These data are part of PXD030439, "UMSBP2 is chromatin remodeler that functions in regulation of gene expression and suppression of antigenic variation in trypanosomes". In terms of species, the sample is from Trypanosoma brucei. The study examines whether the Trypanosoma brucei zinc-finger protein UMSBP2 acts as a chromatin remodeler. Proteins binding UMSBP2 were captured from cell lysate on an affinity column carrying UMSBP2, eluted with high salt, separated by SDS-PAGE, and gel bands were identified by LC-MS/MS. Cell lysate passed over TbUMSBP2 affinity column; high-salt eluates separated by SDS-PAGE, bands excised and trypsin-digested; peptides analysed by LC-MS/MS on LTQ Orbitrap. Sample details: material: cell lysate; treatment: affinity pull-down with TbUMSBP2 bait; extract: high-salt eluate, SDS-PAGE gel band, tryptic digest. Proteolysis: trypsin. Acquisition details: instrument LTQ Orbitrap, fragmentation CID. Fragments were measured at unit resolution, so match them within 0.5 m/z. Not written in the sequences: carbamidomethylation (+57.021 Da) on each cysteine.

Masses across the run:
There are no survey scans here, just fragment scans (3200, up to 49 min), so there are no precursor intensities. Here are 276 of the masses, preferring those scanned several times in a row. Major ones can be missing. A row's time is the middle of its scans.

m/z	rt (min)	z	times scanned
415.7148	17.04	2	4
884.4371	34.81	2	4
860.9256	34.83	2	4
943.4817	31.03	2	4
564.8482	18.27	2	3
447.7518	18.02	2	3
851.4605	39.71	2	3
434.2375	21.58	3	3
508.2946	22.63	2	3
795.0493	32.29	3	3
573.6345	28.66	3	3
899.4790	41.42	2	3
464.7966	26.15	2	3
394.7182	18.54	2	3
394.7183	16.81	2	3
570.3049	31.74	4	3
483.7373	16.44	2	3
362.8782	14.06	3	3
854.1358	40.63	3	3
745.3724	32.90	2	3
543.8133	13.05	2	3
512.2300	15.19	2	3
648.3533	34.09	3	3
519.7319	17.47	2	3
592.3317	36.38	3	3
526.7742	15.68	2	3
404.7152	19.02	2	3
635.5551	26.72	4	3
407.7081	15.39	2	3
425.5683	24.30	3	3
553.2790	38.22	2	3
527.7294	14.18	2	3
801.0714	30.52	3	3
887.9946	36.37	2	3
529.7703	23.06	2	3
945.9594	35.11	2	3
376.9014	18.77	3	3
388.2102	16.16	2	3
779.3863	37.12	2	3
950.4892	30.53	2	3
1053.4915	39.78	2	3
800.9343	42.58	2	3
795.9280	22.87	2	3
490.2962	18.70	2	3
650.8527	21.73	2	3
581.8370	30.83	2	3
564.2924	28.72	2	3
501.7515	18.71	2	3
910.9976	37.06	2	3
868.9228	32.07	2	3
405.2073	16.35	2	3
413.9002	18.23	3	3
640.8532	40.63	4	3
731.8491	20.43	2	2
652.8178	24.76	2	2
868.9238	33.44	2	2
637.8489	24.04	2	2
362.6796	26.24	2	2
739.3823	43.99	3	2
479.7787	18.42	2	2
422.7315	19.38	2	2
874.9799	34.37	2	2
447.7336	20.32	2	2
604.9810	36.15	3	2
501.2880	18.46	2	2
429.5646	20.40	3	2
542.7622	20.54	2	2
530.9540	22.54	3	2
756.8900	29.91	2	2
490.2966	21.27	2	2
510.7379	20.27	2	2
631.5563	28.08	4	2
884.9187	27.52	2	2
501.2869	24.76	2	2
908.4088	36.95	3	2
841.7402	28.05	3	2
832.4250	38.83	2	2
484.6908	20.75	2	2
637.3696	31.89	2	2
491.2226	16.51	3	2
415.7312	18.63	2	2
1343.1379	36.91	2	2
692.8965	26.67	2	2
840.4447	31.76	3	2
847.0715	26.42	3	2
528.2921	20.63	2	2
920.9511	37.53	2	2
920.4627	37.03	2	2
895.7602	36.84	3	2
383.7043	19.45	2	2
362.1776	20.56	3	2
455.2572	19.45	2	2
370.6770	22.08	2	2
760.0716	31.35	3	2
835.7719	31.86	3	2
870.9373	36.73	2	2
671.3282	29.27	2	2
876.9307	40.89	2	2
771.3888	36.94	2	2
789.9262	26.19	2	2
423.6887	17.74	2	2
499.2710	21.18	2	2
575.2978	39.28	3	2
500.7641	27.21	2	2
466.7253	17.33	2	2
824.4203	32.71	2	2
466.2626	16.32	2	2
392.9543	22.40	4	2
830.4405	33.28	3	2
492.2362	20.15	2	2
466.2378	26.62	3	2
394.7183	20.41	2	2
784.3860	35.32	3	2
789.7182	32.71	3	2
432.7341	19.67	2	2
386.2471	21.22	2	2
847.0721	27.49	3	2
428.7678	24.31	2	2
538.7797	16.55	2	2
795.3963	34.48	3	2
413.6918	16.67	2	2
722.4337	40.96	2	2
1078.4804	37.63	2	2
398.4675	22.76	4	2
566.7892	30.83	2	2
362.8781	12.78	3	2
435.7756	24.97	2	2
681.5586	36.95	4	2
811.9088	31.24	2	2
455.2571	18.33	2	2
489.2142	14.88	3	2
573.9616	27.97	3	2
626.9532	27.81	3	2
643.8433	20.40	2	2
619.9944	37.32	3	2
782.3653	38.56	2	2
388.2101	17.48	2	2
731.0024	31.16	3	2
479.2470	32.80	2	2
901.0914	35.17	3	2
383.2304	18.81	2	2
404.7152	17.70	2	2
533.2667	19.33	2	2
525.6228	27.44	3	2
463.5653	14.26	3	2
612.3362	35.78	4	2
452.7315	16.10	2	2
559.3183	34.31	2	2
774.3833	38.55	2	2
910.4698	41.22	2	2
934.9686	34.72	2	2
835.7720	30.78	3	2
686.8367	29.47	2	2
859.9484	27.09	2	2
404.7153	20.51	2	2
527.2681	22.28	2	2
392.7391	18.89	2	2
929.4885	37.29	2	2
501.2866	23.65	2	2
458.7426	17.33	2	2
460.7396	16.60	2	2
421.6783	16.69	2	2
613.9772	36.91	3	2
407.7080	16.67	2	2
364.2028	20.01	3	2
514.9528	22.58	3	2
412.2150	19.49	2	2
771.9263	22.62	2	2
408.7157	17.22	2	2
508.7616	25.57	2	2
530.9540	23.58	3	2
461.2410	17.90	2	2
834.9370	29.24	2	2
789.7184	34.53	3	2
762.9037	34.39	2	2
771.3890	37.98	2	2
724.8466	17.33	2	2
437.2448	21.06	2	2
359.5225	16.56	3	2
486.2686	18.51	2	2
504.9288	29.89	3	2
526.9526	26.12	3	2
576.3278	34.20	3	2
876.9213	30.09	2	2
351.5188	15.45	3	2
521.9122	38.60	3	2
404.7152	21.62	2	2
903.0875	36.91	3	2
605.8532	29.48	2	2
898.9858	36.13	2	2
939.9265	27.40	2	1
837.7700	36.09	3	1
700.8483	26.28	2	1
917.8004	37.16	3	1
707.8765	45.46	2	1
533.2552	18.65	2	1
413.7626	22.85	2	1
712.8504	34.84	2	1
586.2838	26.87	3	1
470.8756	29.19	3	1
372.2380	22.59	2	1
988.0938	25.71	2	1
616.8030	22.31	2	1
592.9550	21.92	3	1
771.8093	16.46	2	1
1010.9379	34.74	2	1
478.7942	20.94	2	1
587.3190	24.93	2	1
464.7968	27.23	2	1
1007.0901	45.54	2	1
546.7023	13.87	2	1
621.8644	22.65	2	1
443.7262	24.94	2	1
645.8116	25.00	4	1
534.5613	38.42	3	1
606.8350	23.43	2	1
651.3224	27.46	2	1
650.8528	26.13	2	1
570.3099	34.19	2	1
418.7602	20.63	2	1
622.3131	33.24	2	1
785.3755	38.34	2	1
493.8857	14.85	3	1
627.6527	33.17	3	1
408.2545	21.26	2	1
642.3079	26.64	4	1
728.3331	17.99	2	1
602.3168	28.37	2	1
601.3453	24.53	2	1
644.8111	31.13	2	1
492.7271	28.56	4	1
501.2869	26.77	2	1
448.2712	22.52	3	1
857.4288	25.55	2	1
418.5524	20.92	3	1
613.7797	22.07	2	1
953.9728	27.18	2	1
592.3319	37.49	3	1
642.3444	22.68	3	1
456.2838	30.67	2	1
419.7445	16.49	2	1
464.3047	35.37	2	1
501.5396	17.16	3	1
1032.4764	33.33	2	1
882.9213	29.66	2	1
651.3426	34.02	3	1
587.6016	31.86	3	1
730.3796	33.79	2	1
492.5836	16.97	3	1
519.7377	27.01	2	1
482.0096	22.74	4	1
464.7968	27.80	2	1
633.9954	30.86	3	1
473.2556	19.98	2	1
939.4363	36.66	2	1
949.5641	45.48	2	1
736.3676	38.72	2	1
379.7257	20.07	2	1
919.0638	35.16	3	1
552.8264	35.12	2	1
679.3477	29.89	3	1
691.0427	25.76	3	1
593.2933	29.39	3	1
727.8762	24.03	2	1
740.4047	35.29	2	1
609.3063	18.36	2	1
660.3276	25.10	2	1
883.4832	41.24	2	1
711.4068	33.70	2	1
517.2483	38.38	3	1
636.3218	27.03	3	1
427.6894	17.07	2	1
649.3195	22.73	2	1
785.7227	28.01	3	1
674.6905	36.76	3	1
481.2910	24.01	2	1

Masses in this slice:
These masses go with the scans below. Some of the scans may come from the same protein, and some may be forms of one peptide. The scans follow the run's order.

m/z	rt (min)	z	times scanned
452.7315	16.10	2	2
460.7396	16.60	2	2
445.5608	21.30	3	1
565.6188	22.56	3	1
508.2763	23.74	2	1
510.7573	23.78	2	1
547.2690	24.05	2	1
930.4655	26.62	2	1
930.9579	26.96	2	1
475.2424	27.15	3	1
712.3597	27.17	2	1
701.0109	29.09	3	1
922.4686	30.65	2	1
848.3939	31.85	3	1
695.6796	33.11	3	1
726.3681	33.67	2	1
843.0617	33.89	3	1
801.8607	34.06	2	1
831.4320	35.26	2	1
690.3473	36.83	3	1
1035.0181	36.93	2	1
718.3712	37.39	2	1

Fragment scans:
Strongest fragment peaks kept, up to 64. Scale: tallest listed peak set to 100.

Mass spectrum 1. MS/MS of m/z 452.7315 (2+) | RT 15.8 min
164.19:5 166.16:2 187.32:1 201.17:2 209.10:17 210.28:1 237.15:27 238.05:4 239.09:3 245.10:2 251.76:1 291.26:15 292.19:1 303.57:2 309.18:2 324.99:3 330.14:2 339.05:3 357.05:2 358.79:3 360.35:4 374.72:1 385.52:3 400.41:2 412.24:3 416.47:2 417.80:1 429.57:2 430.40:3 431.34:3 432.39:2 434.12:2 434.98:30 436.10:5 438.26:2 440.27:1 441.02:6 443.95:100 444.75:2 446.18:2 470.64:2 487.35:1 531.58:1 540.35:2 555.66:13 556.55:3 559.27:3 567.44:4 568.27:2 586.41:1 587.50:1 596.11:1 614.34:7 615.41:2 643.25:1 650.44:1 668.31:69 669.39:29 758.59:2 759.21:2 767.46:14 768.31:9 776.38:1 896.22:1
Peak annotations:
  209.10 a_2+
  237.15 b_2+
  291.26 y_3+
  443.95 prec-H2O++
  567.44 y_5+
  568.27 y_5+ iso1
  614.34 b_5+
  615.41 b_5+ iso1
  668.31 y_6+
  669.39 y_6+ iso1
  767.46 y_7+
  768.31 y_7+ iso1
Assignment: HVTFESGK
Match probability: 99%
From: Trypanothione reductase (Tb10.406.0520, Q389T8)

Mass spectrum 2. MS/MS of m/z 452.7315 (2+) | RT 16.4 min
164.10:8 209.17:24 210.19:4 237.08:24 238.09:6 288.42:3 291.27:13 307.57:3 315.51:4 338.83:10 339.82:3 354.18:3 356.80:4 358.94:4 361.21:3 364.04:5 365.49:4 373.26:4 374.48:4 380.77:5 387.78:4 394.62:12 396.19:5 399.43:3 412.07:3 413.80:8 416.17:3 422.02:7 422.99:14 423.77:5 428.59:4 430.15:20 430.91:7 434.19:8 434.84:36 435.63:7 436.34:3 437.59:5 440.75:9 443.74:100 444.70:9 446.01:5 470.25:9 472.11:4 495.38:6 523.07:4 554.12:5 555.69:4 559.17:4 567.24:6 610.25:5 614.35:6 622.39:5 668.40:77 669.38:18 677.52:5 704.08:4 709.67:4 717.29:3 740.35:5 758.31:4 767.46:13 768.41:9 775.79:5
The same precursor as scan 1. Recurring here: scan 1's b_2+, b_5+, y_3+, y_5+, y_6+ and y_7+.
Peak annotations:
  209.17 a_2+
  237.08 b_2+
  291.27 y_3+
  443.74 prec-H2O++
  567.24 y_5+
  614.35 b_5+
  668.40 y_6+
  669.38 y_6+ iso1
  740.35 b_7-H2O+
  758.31 b_7+
  767.46 y_7+
Assignment: HVTFESGK
Match probability: 99%
From: Trypanothione reductase (Tb10.406.0520, Q389T8)

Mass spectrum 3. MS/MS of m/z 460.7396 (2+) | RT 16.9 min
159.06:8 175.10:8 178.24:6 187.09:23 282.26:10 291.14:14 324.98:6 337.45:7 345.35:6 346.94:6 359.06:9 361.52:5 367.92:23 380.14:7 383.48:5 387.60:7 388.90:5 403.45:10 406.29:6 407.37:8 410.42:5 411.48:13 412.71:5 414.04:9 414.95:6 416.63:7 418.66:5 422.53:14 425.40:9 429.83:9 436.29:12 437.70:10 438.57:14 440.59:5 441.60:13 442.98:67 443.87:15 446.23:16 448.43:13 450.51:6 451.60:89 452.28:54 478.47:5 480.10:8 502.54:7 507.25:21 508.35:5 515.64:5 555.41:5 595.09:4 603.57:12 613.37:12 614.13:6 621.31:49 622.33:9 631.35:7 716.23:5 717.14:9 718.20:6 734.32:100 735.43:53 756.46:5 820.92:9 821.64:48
Peak annotations:
  159.06 a_2+
  187.09 b_2+
  282.26 b_3-H2O+
  291.14 y_3+
  367.92 y_7++
  406.29 y_4+
  411.48 y_8++
  451.60 prec-H2O++
  507.25 y_5+
  508.35 y_5+ iso1
  621.31 y_6+
  622.33 y_6+ iso1
  734.32 y_7+
  735.43 y_7+ iso1
Assignment: VSLNTDGSK
Match probability: 99%
From: Trypanothione reductase (Tb10.406.0520, Q389T8)

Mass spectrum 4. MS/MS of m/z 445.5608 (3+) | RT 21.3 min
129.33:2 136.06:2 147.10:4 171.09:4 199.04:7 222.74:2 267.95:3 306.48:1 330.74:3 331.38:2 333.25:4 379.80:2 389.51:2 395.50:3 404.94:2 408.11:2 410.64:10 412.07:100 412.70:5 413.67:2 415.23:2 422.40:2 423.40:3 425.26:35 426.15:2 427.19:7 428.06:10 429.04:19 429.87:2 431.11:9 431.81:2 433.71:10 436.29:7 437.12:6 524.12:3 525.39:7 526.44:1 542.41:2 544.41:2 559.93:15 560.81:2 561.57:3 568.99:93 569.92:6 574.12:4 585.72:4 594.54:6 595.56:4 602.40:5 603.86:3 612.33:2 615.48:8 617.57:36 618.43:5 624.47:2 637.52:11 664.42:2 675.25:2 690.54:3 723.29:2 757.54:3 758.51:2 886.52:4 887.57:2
Peak annotations:
  147.10 y_1+
  171.09 a_2+
  199.04 b_2+
  333.25 y_3+
  412.07 y_10+++
  429.04 b_7-H2O++ or b_7-NH3++
  431.11 b_4-H2O+
  525.39 y_8++
  559.93 y_9-H2O++
  568.99 y_9++
  617.57 y_10++
  723.29 y_6+
  886.52 y_7+
  887.57 y_7+ iso1
Assignment: TPSYYYVKGEK
Match probability: 99%
From: Trypanothione reductase (Tb10.406.0520, Q389T8)

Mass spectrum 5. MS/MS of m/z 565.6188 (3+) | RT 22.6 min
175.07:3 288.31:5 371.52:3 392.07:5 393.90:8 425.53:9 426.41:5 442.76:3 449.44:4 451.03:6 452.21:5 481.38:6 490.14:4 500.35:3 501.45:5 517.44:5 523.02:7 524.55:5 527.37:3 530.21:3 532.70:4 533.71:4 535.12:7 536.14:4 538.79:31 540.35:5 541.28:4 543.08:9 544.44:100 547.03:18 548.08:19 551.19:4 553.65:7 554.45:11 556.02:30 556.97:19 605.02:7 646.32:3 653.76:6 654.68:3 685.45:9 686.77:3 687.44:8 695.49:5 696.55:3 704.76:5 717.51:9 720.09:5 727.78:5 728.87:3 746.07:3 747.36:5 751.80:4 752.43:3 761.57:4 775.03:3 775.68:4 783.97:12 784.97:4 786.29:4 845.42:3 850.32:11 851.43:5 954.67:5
Peak annotations:
  175.07 y_1+
  288.31 y_2+
  425.53 y_3+
  540.35 y_4+
  646.32 b_6+
  687.44 y_5+
  717.51 b_7+
  783.97 y_13++
  845.42 b_8+
  850.32 y_6+
  851.43 y_6+ iso1
Assignment: KLM[Oxidation]VTGAQYM[Oxidation]DHLR
Match probability: 99%
From: Trypanothione reductase (Tb10.406.0520, Q389T8)

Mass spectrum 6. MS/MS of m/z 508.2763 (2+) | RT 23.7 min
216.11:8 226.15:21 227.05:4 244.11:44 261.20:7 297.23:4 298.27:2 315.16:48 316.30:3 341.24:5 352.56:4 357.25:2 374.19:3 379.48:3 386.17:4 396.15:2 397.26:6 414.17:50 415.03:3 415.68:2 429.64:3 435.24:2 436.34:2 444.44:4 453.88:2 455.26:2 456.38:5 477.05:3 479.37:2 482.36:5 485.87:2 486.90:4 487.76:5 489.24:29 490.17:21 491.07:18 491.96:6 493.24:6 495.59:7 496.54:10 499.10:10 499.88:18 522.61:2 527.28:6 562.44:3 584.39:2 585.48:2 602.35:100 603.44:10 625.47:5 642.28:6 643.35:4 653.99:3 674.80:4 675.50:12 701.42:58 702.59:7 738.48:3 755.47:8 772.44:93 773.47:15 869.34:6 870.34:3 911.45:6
Peak annotations:
  216.11 a_2+
  226.15 b_2-H2O+
  244.11 b_2+
  261.20 y_2+
  315.16 b_3+
  357.25 y_3-NH3+
  374.19 y_3+
  396.15 b_4-H2O+
  397.26 b_4-NH3+
  414.17 b_4+
  415.03 b_4+ iso1
  489.24 y_4+
  499.10 prec-H2O++
  527.28 b_5+
  584.39 y_5-H2O+
  602.35 y_5+
  603.44 y_5+ iso1
  642.28 b_6+
  701.42 y_6+
  702.59 y_6+ iso1
  772.44 y_7+
  773.47 y_7+ iso1
Assignment: NEAVLDINK
Match probability: 99%
From: Trypanothione reductase (Tb10.406.0520, Q389T8)

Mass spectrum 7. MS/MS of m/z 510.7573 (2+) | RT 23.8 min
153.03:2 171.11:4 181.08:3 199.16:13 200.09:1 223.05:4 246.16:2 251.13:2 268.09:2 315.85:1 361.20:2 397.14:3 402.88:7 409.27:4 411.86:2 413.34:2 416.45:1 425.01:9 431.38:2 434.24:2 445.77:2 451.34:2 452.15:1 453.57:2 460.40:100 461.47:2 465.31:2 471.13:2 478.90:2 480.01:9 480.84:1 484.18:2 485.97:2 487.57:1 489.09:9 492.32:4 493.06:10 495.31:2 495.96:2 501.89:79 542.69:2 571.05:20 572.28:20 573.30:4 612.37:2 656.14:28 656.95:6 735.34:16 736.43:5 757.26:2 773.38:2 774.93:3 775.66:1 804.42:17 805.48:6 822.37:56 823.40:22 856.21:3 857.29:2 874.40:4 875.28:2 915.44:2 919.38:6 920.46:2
Compared with scan 4, the neutral mass is about 314.16 Da lighter. The peaks in common include that scan's b_2+. Shifted by that mass, divided by the ion's charge: that scan's y_6+ to 409.27 (y_3+ here), y_7+ to 572.28 (y_4+ here), y_9++ to 411.86 (y_6++ here), y_10++ to 460.40 (y_7++ here).
Peak annotations:
  171.11 a_2+
  181.08 b_2-H2O+
  199.16 b_2+
  409.27 y_3+
  411.86 y_6++
  460.40 y_7++
  501.89 prec-H2O++
  572.28 y_4+
  573.30 y_4+ iso1
  612.37 b_5+
  735.34 y_5+
  736.43 y_5+ iso1
  757.26 b_6-H2O+
  804.42 y_6-H2O+
  805.48 y_6-H2O+ iso1
  822.37 y_6+
  823.40 y_6+ iso1
  874.40 b_7+
  875.28 b_7+ iso1
  919.38 y_7+
  920.46 y_7+ iso1
Assignment: TPSYYYVK
Match probability: 99%
From: Trypanothione reductase (Tb10.406.0520, Q389T8)

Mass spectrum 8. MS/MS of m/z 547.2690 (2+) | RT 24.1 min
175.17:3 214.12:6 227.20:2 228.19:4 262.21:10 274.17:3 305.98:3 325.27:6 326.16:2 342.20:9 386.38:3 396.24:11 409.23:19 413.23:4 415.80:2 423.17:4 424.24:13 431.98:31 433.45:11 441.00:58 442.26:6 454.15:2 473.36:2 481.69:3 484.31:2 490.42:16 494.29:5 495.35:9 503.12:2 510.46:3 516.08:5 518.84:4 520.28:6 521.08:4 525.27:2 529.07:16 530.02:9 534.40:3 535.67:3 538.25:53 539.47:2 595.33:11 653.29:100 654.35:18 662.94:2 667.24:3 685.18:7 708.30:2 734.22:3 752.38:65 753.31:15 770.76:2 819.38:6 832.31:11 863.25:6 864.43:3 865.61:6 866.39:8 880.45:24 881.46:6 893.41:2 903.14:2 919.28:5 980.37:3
Peak annotations:
  175.17 y_1+
  214.12 b_3+
  262.21 y_2+
  325.27 b_4-NH3+
  342.20 b_4+
  409.23 y_3+
  413.23 a_5+
  423.17 b_5-H2O+
  424.24 b_5-NH3+
  431.98 y_7-H2O++
  441.00 y_7++
  490.42 y_8++
  518.84 y_9++
  520.28 y_4-H2O+
  653.29 y_5+
  654.35 y_5+ iso1
  667.24 b_7-H2O+
  752.38 y_6+
  753.31 y_6+ iso1
  832.31 b_8+
  880.45 y_7+
  881.46 y_7+ iso1
Assignment: GGVQVDEFSR
Match probability: 99%
From: Trypanothione reductase (Tb10.406.0520, Q389T8)

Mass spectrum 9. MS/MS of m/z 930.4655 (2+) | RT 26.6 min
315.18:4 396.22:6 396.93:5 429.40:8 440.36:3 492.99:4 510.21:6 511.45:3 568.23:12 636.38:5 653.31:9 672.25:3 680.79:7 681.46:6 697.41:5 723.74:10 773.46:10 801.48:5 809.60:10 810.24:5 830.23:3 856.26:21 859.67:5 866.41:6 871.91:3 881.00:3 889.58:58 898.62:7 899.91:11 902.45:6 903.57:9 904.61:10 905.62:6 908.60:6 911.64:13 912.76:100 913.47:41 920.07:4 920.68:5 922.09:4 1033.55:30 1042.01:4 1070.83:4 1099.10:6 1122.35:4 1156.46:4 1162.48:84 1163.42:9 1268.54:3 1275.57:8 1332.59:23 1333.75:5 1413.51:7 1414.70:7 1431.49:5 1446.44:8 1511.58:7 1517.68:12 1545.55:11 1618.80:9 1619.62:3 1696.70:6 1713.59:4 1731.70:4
Peak annotations:
  396.22 b_4-H2O+
  429.40 y_4+
  510.21 b_5-H2O+
  568.23 b_6-NH3+
  672.25 y_6+
  681.46 b_7-NH3+
  723.74 y_13++
  773.46 y_7+
  809.60 y_15++ or b_8-H2O+
  866.41 y_16++
  902.45 y_8-H2O+
  1033.55 y_9+
  1162.48 y_10+
  1163.42 y_10+ iso1
  1275.57 y_11+
  1332.59 y_12+
  1333.75 y_12+ iso1
  1413.51 b_13-H2O+
  1414.70 b_13-NH3+
  1431.49 b_13+
  1446.44 y_13+
  1517.68 y_14+
  1545.55 b_14+
  1618.80 y_15+
  1619.62 y_15+ iso1
  1696.70 b_16-NH3+
  1731.70 y_16+
Assignment: QLTANGIEIM[Oxidation]TNENPAK
Match probability: 99%
From: Trypanothione reductase (Tb10.406.0520, Q389T8)

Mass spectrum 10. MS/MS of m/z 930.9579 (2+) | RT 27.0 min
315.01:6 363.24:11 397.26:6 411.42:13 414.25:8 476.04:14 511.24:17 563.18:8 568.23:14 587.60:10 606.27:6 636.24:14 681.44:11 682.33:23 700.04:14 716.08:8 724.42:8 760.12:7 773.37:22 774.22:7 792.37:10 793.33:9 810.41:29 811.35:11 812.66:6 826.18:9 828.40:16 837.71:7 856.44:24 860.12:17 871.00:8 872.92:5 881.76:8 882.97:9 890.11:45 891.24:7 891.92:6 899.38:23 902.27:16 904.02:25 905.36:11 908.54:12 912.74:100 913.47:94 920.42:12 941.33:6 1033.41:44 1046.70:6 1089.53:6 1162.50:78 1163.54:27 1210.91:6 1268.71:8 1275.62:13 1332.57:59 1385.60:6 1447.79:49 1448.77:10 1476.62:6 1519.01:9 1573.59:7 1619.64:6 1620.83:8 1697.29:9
Relative to scan 9, the neutral mass is about 0.98 Da heavier. The peaks in common include that scan's y_7+, y_9+, y_10+, y_11+ and y_12+.
Peak annotations:
  397.26 b_4-NH3+
  414.25 b_4+
  511.24 b_5-H2O+
  568.23 b_6-H2O+
  681.44 b_7-H2O+
  682.33 b_7-NH3+
  724.42 y_13++
  760.12 y_14++
  773.37 y_7+
  774.22 y_7+ iso1
  810.41 b_8-H2O+ or y_15++
  828.40 b_8+
  913.47 a_9+
  920.42 y_8+
  1033.41 y_9+
  1162.50 y_10+
  1163.54 y_10+ iso1
  1275.62 y_11+
  1332.57 y_12+
  1447.79 y_13+
  1448.77 y_13+ iso1
  1619.64 y_15+
Assignment: QLTAN[Deamidated]GIEIM[Oxidation]TNENPAK
Match probability: 98%
From: Trypanothione reductase (Tb10.406.0520, Q389T8)

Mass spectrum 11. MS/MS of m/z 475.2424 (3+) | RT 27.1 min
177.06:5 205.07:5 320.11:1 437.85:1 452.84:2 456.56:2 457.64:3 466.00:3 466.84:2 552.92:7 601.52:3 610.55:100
Peak annotations:
  177.06 a_2+
  205.07 b_2+
  320.11 b_3+
  456.56 y_11+++
  552.92 y_9++
  601.52 y_10-H2O++
  610.55 y_10++
Assignment: GFDETIREEVTK
Match probability: 90%
From: Trypanothione reductase (Tb10.406.0520, Q389T8)

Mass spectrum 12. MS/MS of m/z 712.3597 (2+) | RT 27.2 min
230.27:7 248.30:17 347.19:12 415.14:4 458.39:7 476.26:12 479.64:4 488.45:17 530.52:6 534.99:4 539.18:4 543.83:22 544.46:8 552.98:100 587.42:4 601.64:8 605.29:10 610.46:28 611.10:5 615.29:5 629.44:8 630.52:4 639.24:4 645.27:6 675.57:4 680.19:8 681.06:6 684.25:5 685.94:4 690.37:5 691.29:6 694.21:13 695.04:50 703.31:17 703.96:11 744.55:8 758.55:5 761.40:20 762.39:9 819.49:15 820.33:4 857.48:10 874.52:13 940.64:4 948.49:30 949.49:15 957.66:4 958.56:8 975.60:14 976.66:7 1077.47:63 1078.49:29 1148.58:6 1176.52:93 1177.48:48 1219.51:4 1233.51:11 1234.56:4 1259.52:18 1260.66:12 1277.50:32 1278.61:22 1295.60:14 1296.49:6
Peak annotations:
  248.30 y_2+
  347.19 y_3+
  458.39 y_4-H2O+
  476.26 y_4+
  488.45 y_8++
  543.83 y_9-H2O++
  552.98 y_9++
  587.42 y_5-H2O+
  605.29 y_5+
  610.46 y_10++
  645.27 b_6-H2O+
  703.31 prec-H2O++
  761.40 y_6+
  762.39 y_6+ iso1
  819.49 b_7+
  820.33 b_7+ iso1
  857.48 y_7-NH3+
  874.52 y_7+
  948.49 b_8+
  949.49 b_8+ iso1
  957.66 y_8-H2O+
  958.56 y_8-NH3+
  975.60 y_8+
  976.66 y_8+ iso1
  1077.47 b_9+
  1078.49 b_9+ iso1
  1148.58 a_10+
  1176.52 b_10+
  1177.48 b_10+ iso1
  1219.51 y_10+
  1259.52 b_11-H2O+
  1260.66 b_11-H2O+ iso1
  1277.50 b_11+
  1278.61 b_11+ iso1
Assignment: GFDETIREEVTK
Match probability: 99%
From: Trypanothione reductase (Tb10.406.0520, Q389T8)

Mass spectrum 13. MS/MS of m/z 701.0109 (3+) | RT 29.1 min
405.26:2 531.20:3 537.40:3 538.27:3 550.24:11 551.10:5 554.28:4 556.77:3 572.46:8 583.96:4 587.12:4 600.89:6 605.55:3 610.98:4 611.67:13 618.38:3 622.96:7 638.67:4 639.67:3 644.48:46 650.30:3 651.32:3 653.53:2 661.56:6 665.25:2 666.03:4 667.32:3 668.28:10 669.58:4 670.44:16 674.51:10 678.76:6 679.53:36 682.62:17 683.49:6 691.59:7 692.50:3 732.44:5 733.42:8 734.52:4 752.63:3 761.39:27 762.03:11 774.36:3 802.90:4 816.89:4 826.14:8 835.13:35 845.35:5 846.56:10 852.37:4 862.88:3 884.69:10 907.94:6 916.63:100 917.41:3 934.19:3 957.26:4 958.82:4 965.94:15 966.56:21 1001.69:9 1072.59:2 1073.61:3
Peak annotations:
  550.24 y_10++ or b_10++
  600.89 y_11++
  611.67 y_16+++
  644.48 y_17+++
  667.32 b_6+
  668.28 y_18+++
  674.51 y_12++
  761.39 y_14++
  835.13 y_15++
  916.63 y_16++
  965.94 y_17++
  1001.69 y_18++
Assignment: VAVYM[Oxidation]SSFTPLM[Oxidation]HNISGSK
Match probability: 99%
From: Trypanothione reductase (Tb10.406.0520, Q389T8)

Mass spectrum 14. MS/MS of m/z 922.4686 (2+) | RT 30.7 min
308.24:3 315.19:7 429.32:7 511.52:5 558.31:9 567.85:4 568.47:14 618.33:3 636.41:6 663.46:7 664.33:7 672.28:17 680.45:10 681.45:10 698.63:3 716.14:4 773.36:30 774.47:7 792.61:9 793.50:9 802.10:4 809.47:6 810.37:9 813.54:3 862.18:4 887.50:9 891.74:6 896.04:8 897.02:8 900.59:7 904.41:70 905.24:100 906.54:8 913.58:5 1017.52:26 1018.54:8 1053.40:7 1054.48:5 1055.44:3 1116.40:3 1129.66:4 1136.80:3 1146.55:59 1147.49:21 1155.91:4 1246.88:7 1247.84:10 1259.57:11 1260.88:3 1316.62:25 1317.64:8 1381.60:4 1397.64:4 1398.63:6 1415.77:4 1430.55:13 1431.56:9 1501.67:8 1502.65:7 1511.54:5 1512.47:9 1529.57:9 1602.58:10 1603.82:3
Compared with scan 9, the neutral mass is about 15.99 Da lighter. The peaks in common include that scan's y_4+, y_6+ and y_7+. Shifted by that mass: scan 9's b_13+ to 1415.77, b_14+ to 1529.57, y_9+ to 1017.52, y_10+ to 1146.55, y_11+ to 1259.57.
Peak annotations:
  429.32 y_4+
  558.31 y_5+
  672.28 y_6+
  680.45 b_7-H2O+
  681.45 b_7-NH3+
  773.36 y_7+
  774.47 y_7+ iso1
  802.10 y_15++
  809.47 b_8-H2O+
  810.37 b_8-NH3+
  904.41 y_8+
  913.58 prec-H2O++
  1017.52 y_9+
  1018.54 y_9+ iso1
  1146.55 y_10+
  1147.49 y_10+ iso1
  1259.57 y_11+
  1316.62 y_12+
  1317.64 y_12+ iso1
  1397.64 b_13-H2O+
  1398.63 b_13-NH3+
  1415.77 b_13+
  1430.55 y_13+
  1431.56 y_13+ iso1
  1501.67 y_14+
  1502.65 y_14+ iso1
  1529.57 b_14+
  1602.58 y_15+
Assignment: QLTANGIEIMTNENPAK
Match probability: 99%
From: Trypanothione reductase (Tb10.406.0520, Q389T8)

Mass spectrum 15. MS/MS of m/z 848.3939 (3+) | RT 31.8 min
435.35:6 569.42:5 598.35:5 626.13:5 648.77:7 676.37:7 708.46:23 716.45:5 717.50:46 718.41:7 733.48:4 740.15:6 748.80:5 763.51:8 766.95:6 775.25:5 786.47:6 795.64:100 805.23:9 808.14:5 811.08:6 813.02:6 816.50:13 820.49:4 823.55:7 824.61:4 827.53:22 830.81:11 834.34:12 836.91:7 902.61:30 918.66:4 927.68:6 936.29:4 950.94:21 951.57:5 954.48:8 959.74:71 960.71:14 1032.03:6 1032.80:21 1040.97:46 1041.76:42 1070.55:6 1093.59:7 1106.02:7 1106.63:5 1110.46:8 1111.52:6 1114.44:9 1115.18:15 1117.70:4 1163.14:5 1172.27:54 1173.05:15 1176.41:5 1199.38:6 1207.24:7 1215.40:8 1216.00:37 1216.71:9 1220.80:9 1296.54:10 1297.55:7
Peak annotations:
  569.42 y_4+
  648.77 y_11++
  708.46 y_12-H2O++
  717.50 y_12++
  795.64 y_14++
  902.61 y_16++
  950.94 y_17-NH3++ or y_17-H2O++
  954.48 b_8+
  959.74 y_17++
  1040.97 y_18++
  1093.59 b_10-NH3+
  1110.46 b_10+
  1114.44 y_19++
  1172.27 y_20++
  1199.38 y_10+
  1216.00 y_21++
  1296.54 y_11+
  1297.55 y_11+ iso1
Assignment: ISDFYNTIGVHPTSAEELCSM[Oxidation]R
Match probability: 99%
From: Trypanothione reductase (Tb10.406.0520, Q389T8)

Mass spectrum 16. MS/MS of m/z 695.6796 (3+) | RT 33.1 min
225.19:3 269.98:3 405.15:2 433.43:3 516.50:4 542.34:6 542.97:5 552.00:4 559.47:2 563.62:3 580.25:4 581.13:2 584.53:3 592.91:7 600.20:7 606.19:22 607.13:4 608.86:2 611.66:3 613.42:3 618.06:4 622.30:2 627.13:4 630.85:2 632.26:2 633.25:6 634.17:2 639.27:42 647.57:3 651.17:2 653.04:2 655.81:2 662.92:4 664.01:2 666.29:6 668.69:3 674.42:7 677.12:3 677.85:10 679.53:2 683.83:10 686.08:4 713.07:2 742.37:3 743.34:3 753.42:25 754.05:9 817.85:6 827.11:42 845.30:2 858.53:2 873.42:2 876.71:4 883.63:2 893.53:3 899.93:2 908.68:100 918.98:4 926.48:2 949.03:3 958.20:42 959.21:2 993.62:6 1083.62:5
Against scan 13, this peptide measures about 15.99 Da lighter. Shifted by that mass, divided by the ion's charge: that scan's y_11++ to 592.91, y_12++ to 666.29, y_14++ to 753.42, y_15++ to 827.11, y_16++ to 908.68.
Peak annotations:
  542.34 y_10++
  580.25 b_5+
  581.13 b_5+ iso1
  592.91 y_11++
  606.19 y_16+++
  639.27 y_17+++
  666.29 y_12++
  742.37 y_7+
  753.42 y_14++
  827.11 y_15++
  873.42 y_8+
  908.68 y_16++
  958.20 y_17++
  993.62 y_18++
  1083.62 y_10+
Assignment: VAVYM[Oxidation]SSFTPLMHNISGSK
Match probability: 99%
From: Trypanothione reductase (Tb10.406.0520, Q389T8)

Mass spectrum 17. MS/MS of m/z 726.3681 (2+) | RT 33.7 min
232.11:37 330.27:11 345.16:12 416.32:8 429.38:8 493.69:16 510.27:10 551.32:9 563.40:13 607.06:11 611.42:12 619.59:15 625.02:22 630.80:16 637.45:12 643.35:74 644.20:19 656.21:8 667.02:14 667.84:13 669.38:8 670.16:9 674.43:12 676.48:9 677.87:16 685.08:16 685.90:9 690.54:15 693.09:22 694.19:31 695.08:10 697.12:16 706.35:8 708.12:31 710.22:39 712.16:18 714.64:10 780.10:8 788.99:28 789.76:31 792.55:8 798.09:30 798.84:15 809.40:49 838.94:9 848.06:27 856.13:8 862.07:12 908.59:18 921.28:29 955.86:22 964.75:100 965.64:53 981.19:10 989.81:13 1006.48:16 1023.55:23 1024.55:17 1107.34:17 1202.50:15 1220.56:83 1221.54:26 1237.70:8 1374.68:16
Peak annotations:
  232.11 y_2+
  330.27 b_3+
  345.16 y_3+
  416.32 y_4+
  563.40 y_5+
  619.59 y_11++
  643.35 b_6+
  644.20 b_6+ iso1
  710.22 y_6+
  809.40 y_7+
  908.59 y_8+
  1006.48 y_9-NH3+
  1023.55 y_9+
  1024.55 y_9+ iso1
  1202.50 b_11-H2O+
  1220.56 b_11+
  1221.54 b_11+ iso1
  1237.70 y_11+
Assignment: TLDVDVVM[Oxidation]M[Oxidation]AIGR
Match probability: 99%
From: Trypanothione reductase (Tb10.406.0520, Q389T8)

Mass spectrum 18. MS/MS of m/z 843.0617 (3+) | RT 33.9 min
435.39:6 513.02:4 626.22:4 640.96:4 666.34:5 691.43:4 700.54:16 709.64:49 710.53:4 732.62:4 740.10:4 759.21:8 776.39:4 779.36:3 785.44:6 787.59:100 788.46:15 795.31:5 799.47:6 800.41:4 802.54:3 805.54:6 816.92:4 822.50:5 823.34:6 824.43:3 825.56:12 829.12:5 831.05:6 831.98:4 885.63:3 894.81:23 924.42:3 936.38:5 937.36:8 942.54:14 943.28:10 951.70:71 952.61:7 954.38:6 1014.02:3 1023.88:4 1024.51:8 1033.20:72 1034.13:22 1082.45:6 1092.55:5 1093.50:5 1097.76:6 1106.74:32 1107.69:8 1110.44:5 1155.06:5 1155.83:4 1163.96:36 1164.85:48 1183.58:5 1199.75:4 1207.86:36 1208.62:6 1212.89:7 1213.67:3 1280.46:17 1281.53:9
Against scan 15, this peptide measures about 16.00 Da lighter. Recurring here: scan 15's b_8+ and b_10+. Moved by the same mass, divided by the ion's charge: scan 15's y_10+ to 1183.58, y_11+ to 1280.46, y_11++ to 640.96, y_12++ to 709.64, y_14++ to 787.59.
Peak annotations:
  626.22 b_5+
  640.96 y_11++
  666.34 y_5+
  700.54 y_12-H2O++
  709.64 y_12++
  787.59 y_14++
  795.31 y_6+
  802.54 b_15++
  823.34 b_7-H2O+
  894.81 y_16++
  924.42 y_7+
  937.36 b_8-NH3+
  942.54 y_17-H2O++
  951.70 y_17++
  954.38 b_8+
  1033.20 y_18++
  1082.45 y_9+
  1092.55 b_10-H2O+
  1093.50 b_10-NH3+
  1106.74 y_19++
  1110.44 b_10+
  1163.96 y_20++
  1183.58 y_10+
  1207.86 y_21++
  1280.46 y_11+
  1281.53 y_11+ iso1
Assignment: ISDFYNTIGVHPTSAEELCSMR
Match probability: 99%
From: Trypanothione reductase (Tb10.406.0520, Q389T8)

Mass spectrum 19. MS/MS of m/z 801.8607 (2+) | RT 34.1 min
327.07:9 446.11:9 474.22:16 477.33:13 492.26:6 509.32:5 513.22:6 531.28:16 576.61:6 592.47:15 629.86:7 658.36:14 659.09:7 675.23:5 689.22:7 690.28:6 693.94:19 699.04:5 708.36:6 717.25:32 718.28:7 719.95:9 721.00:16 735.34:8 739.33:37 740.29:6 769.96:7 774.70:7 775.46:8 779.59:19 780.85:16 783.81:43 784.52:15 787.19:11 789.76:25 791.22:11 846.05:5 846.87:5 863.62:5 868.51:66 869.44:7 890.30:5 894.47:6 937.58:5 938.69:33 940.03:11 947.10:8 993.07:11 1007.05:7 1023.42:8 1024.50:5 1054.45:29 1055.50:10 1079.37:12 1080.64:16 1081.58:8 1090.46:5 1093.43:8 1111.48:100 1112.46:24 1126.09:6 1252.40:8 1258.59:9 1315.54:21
Peak annotations:
  327.07 b_4-H2O+
  474.22 b_5-H2O+
  477.33 y_5+
  492.26 b_5+
  531.28 b_6-H2O+
  629.86 y_11++
  658.36 y_12++
  693.94 y_13++
  717.25 b_7-H2O+
  735.34 b_7+
  739.33 y_7+
  740.29 y_7+ iso1
  868.51 y_8+
  869.44 y_8+ iso1
  1054.45 y_9+
  1055.50 y_9+ iso1
  1093.43 y_10-H2O+
  1111.48 y_10+
  1112.46 y_10+ iso1
  1252.40 b_12-H2O+
  1258.59 y_11+
  1315.54 y_12+
Assignment: ESAGFGWEFDGSSVK
Match probability: 99%
From: Trypanothione reductase (Tb10.406.0520, Q389T8)

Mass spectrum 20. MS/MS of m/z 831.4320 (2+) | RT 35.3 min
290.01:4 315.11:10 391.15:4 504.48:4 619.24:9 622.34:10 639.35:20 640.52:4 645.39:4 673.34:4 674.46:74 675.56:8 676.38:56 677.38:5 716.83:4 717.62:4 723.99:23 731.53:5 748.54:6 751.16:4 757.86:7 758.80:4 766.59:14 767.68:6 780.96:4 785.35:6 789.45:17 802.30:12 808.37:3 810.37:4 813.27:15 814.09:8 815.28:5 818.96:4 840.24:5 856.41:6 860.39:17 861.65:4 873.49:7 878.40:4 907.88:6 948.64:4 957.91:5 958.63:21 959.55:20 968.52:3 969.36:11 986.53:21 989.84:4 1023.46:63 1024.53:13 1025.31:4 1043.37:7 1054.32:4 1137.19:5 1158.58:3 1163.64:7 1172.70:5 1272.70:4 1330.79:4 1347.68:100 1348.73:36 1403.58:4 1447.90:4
Peak annotations:
  290.01 y_2+
  315.11 b_3+
  391.15 y_3+
  619.24 y_5+
  622.34 b_6-NH3+
  639.35 b_6+
  640.52 b_6+ iso1
  674.46 y_12++
  676.38 y_6+
  677.38 y_6+ iso1
  723.99 y_13++
  780.96 y_14++
  785.35 b_7-NH3+
  789.45 y_7+
  802.30 b_7+
  856.41 b_8-NH3+
  860.39 y_8+
  873.49 b_8+
  968.52 b_9-H2O+
  969.36 b_9-NH3+
  986.53 b_9+
  1023.46 y_9+
  1024.53 y_9+ iso1
  1158.58 b_11+
  1347.68 y_12+
  1348.73 y_12+ iso1
Assignment: TNVPNIYAIGDITDR
Match probability: 99%
From: Trypanothione reductase (Tb10.406.0520, Q389T8)

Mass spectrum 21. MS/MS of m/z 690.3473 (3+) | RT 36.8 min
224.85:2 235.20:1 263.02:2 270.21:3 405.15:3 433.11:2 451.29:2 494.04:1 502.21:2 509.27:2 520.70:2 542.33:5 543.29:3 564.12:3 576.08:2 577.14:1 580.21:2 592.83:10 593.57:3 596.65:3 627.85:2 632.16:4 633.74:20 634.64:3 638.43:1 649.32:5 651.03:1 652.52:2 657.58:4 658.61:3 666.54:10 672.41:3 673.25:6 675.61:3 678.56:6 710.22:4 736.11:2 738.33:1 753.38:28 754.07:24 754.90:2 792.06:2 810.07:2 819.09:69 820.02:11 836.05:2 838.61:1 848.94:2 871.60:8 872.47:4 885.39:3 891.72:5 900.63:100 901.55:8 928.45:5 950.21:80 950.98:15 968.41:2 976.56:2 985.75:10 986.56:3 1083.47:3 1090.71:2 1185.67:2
Against scan 16, this peptide measures about 16.00 Da lighter. Shared peaks include scan 16's y_11++, y_12++ and y_14++. Shifted by that mass, divided by the ion's charge: scan 16's b_5+ to 564.12, y_15++ to 819.09, y_16++ to 900.63, y_17++ to 950.21, y_17+++ to 633.74.
Peak annotations:
  270.21 b_3+
  433.11 b_4+
  564.12 b_5+
  592.83 y_11++
  633.74 y_17+++
  666.54 y_12++
  753.38 y_14++
  819.09 y_15++
  885.39 b_8+
  900.63 y_16++
  950.21 y_17++
  976.56 y_18-H2O++
  985.75 y_18++
Assignment: VAVYMSSFTPLMHNISGSK
Match probability: 99%
From: Trypanothione reductase (Tb10.406.0520, Q389T8)

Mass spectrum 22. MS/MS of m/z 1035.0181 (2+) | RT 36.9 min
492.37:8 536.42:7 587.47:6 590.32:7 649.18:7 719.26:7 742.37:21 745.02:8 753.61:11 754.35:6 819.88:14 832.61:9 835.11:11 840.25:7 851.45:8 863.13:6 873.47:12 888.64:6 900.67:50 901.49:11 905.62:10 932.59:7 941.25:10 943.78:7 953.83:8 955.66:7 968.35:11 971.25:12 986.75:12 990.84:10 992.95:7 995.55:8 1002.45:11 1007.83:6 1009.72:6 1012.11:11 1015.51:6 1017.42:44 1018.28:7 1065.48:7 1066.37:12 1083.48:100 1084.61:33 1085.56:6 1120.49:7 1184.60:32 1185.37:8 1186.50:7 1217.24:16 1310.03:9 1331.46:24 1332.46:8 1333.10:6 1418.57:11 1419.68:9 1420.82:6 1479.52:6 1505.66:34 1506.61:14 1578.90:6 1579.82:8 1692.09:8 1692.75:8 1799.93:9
Relative to scan 16, the neutral mass is about 16.00 Da lighter. Recurring here: scan 16's y_7+, y_8+ and y_14++. Shifted by that mass, divided by the ion's charge: scan 16's y_16++ to 900.67.
Peak annotations:
  536.42 a_5+
  742.37 y_7+
  753.61 y_14++
  873.47 y_8+
  900.67 y_16++
  968.35 b_9-H2O+ or y_9-H2O+
  986.75 y_9+ or b_9+
  1066.37 y_10-NH3+ or b_10-NH3+
  1083.48 y_10+ or b_10+
  1184.60 y_11+
  1331.46 y_12+
  1332.46 y_12+ iso1
  1418.57 y_13+
  1419.68 y_13+ iso1
  1505.66 y_14+
  1506.61 y_14+ iso1
  1578.90 b_14+
  1799.93 y_16+
Assignment: VAVYMSSFTPLMHNISGSK
Match probability: 99%
From: Trypanothione reductase (Tb10.406.0520, Q389T8)

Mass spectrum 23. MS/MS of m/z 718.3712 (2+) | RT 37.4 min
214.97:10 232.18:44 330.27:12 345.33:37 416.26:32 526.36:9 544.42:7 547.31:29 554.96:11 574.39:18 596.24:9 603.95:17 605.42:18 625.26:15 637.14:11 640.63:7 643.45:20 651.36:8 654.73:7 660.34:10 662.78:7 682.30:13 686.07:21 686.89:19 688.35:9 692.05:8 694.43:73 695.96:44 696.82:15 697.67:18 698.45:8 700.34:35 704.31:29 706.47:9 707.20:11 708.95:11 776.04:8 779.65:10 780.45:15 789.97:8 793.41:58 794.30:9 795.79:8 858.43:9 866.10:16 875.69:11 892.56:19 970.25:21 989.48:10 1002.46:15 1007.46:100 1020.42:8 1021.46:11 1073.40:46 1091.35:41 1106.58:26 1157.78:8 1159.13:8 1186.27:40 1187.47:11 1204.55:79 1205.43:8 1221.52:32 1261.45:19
Against scan 17, this peptide measures about 15.99 Da lighter. Shared peaks include scan 17's b_3+, b_6+, y_2+, y_3+ and y_4+. Shifted by that mass: scan 17's b_11+ to 1204.55, y_5+ to 547.31, y_6+ to 694.43, y_7+ to 793.41, y_8+ to 892.56.
Peak annotations:
  214.97 b_2+
  232.18 y_2+
  330.27 b_3+
  345.33 y_3+
  416.26 y_4+
  526.36 b_5-H2O+
  544.42 b_5+
  547.31 y_5+
  625.26 b_6-H2O+
  643.45 b_6+
  694.43 y_6+
  793.41 y_7+
  794.30 y_7+ iso1
  892.56 y_8+
  989.48 y_9-H2O+
  1002.46 b_9-H2O+
  1007.46 y_9+
  1020.42 b_9+
  1091.35 b_10+
  1106.58 y_10+
  1204.55 b_11+
  1205.43 b_11+ iso1
  1221.52 y_11+
  1261.45 b_12+
Assignment: TLDVDVVM[Oxidation]MAIGR
Match probability: 98%
From: Trypanothione reductase (Tb10.406.0520, Q389T8)

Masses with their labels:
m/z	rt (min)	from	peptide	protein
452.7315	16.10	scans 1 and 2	HVTFESGK	Trypanothione reductase (Q389T8)
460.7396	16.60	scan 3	VSLNTDGSK	Trypanothione reductase (Q389T8)
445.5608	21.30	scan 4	TPSYYYVKGEK	Trypanothione reductase (Q389T8)
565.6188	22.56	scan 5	KLM[Oxidation]VTGAQYM[Oxidation]DHLR	Trypanothione reductase (Q389T8)
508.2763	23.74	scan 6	NEAVLDINK	Trypanothione reductase (Q389T8)
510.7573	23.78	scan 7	TPSYYYVK	Trypanothione reductase (Q389T8)
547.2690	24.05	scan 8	GGVQVDEFSR	Trypanothione reductase (Q389T8)
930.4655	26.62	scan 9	QLTANGIEIM[Oxidation]TNENPAK	Trypanothione reductase (Q389T8)
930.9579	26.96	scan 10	QLTAN[Deamidated]GIEIM[Oxidation]TNENPAK	Trypanothione reductase (Q389T8)
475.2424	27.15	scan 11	GFDETIREEVTK	Trypanothione reductase (Q389T8)
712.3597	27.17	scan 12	GFDETIREEVTK	Trypanothione reductase (Q389T8)
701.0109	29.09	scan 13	VAVYM[Oxidation]SSFTPLM[Oxidation]HNISGSK	Trypanothione reductase (Q389T8)
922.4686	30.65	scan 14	QLTANGIEIMTNENPAK	Trypanothione reductase (Q389T8)
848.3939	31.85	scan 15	ISDFYNTIGVHPTSAEELCSM[Oxidation]R	Trypanothione reductase (Q389T8)
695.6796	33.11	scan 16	VAVYM[Oxidation]SSFTPLMHNISGSK	Trypanothione reductase (Q389T8)
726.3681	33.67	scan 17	TLDVDVVM[Oxidation]M[Oxidation]AIGR	Trypanothione reductase (Q389T8)
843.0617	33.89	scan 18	ISDFYNTIGVHPTSAEELCSMR	Trypanothione reductase (Q389T8)
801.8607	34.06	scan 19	ESAGFGWEFDGSSVK	Trypanothione reductase (Q389T8)
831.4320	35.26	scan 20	TNVPNIYAIGDITDR	Trypanothione reductase (Q389T8)
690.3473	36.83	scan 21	VAVYMSSFTPLMHNISGSK	Trypanothione reductase (Q389T8)
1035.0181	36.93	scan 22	VAVYMSSFTPLMHNISGSK	Trypanothione reductase (Q389T8)
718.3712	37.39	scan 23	TLDVDVVM[Oxidation]MAIGR	Trypanothione reductase (Q389T8)

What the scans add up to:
- Scans 1, 2, 3, 4, 5, 6, 7, 8, 9, 10, 11, 12, 13, 14, 15, 16, 17, 18, 19, 20, 21, 22 and 23: 14 peptides of Trypanothione reductase (Tb10.406.0520, Q389T8). These scans cover residues 61-89, 100-108, 229-287, 307-331, 389-407 and 451-483 of its 492 residues.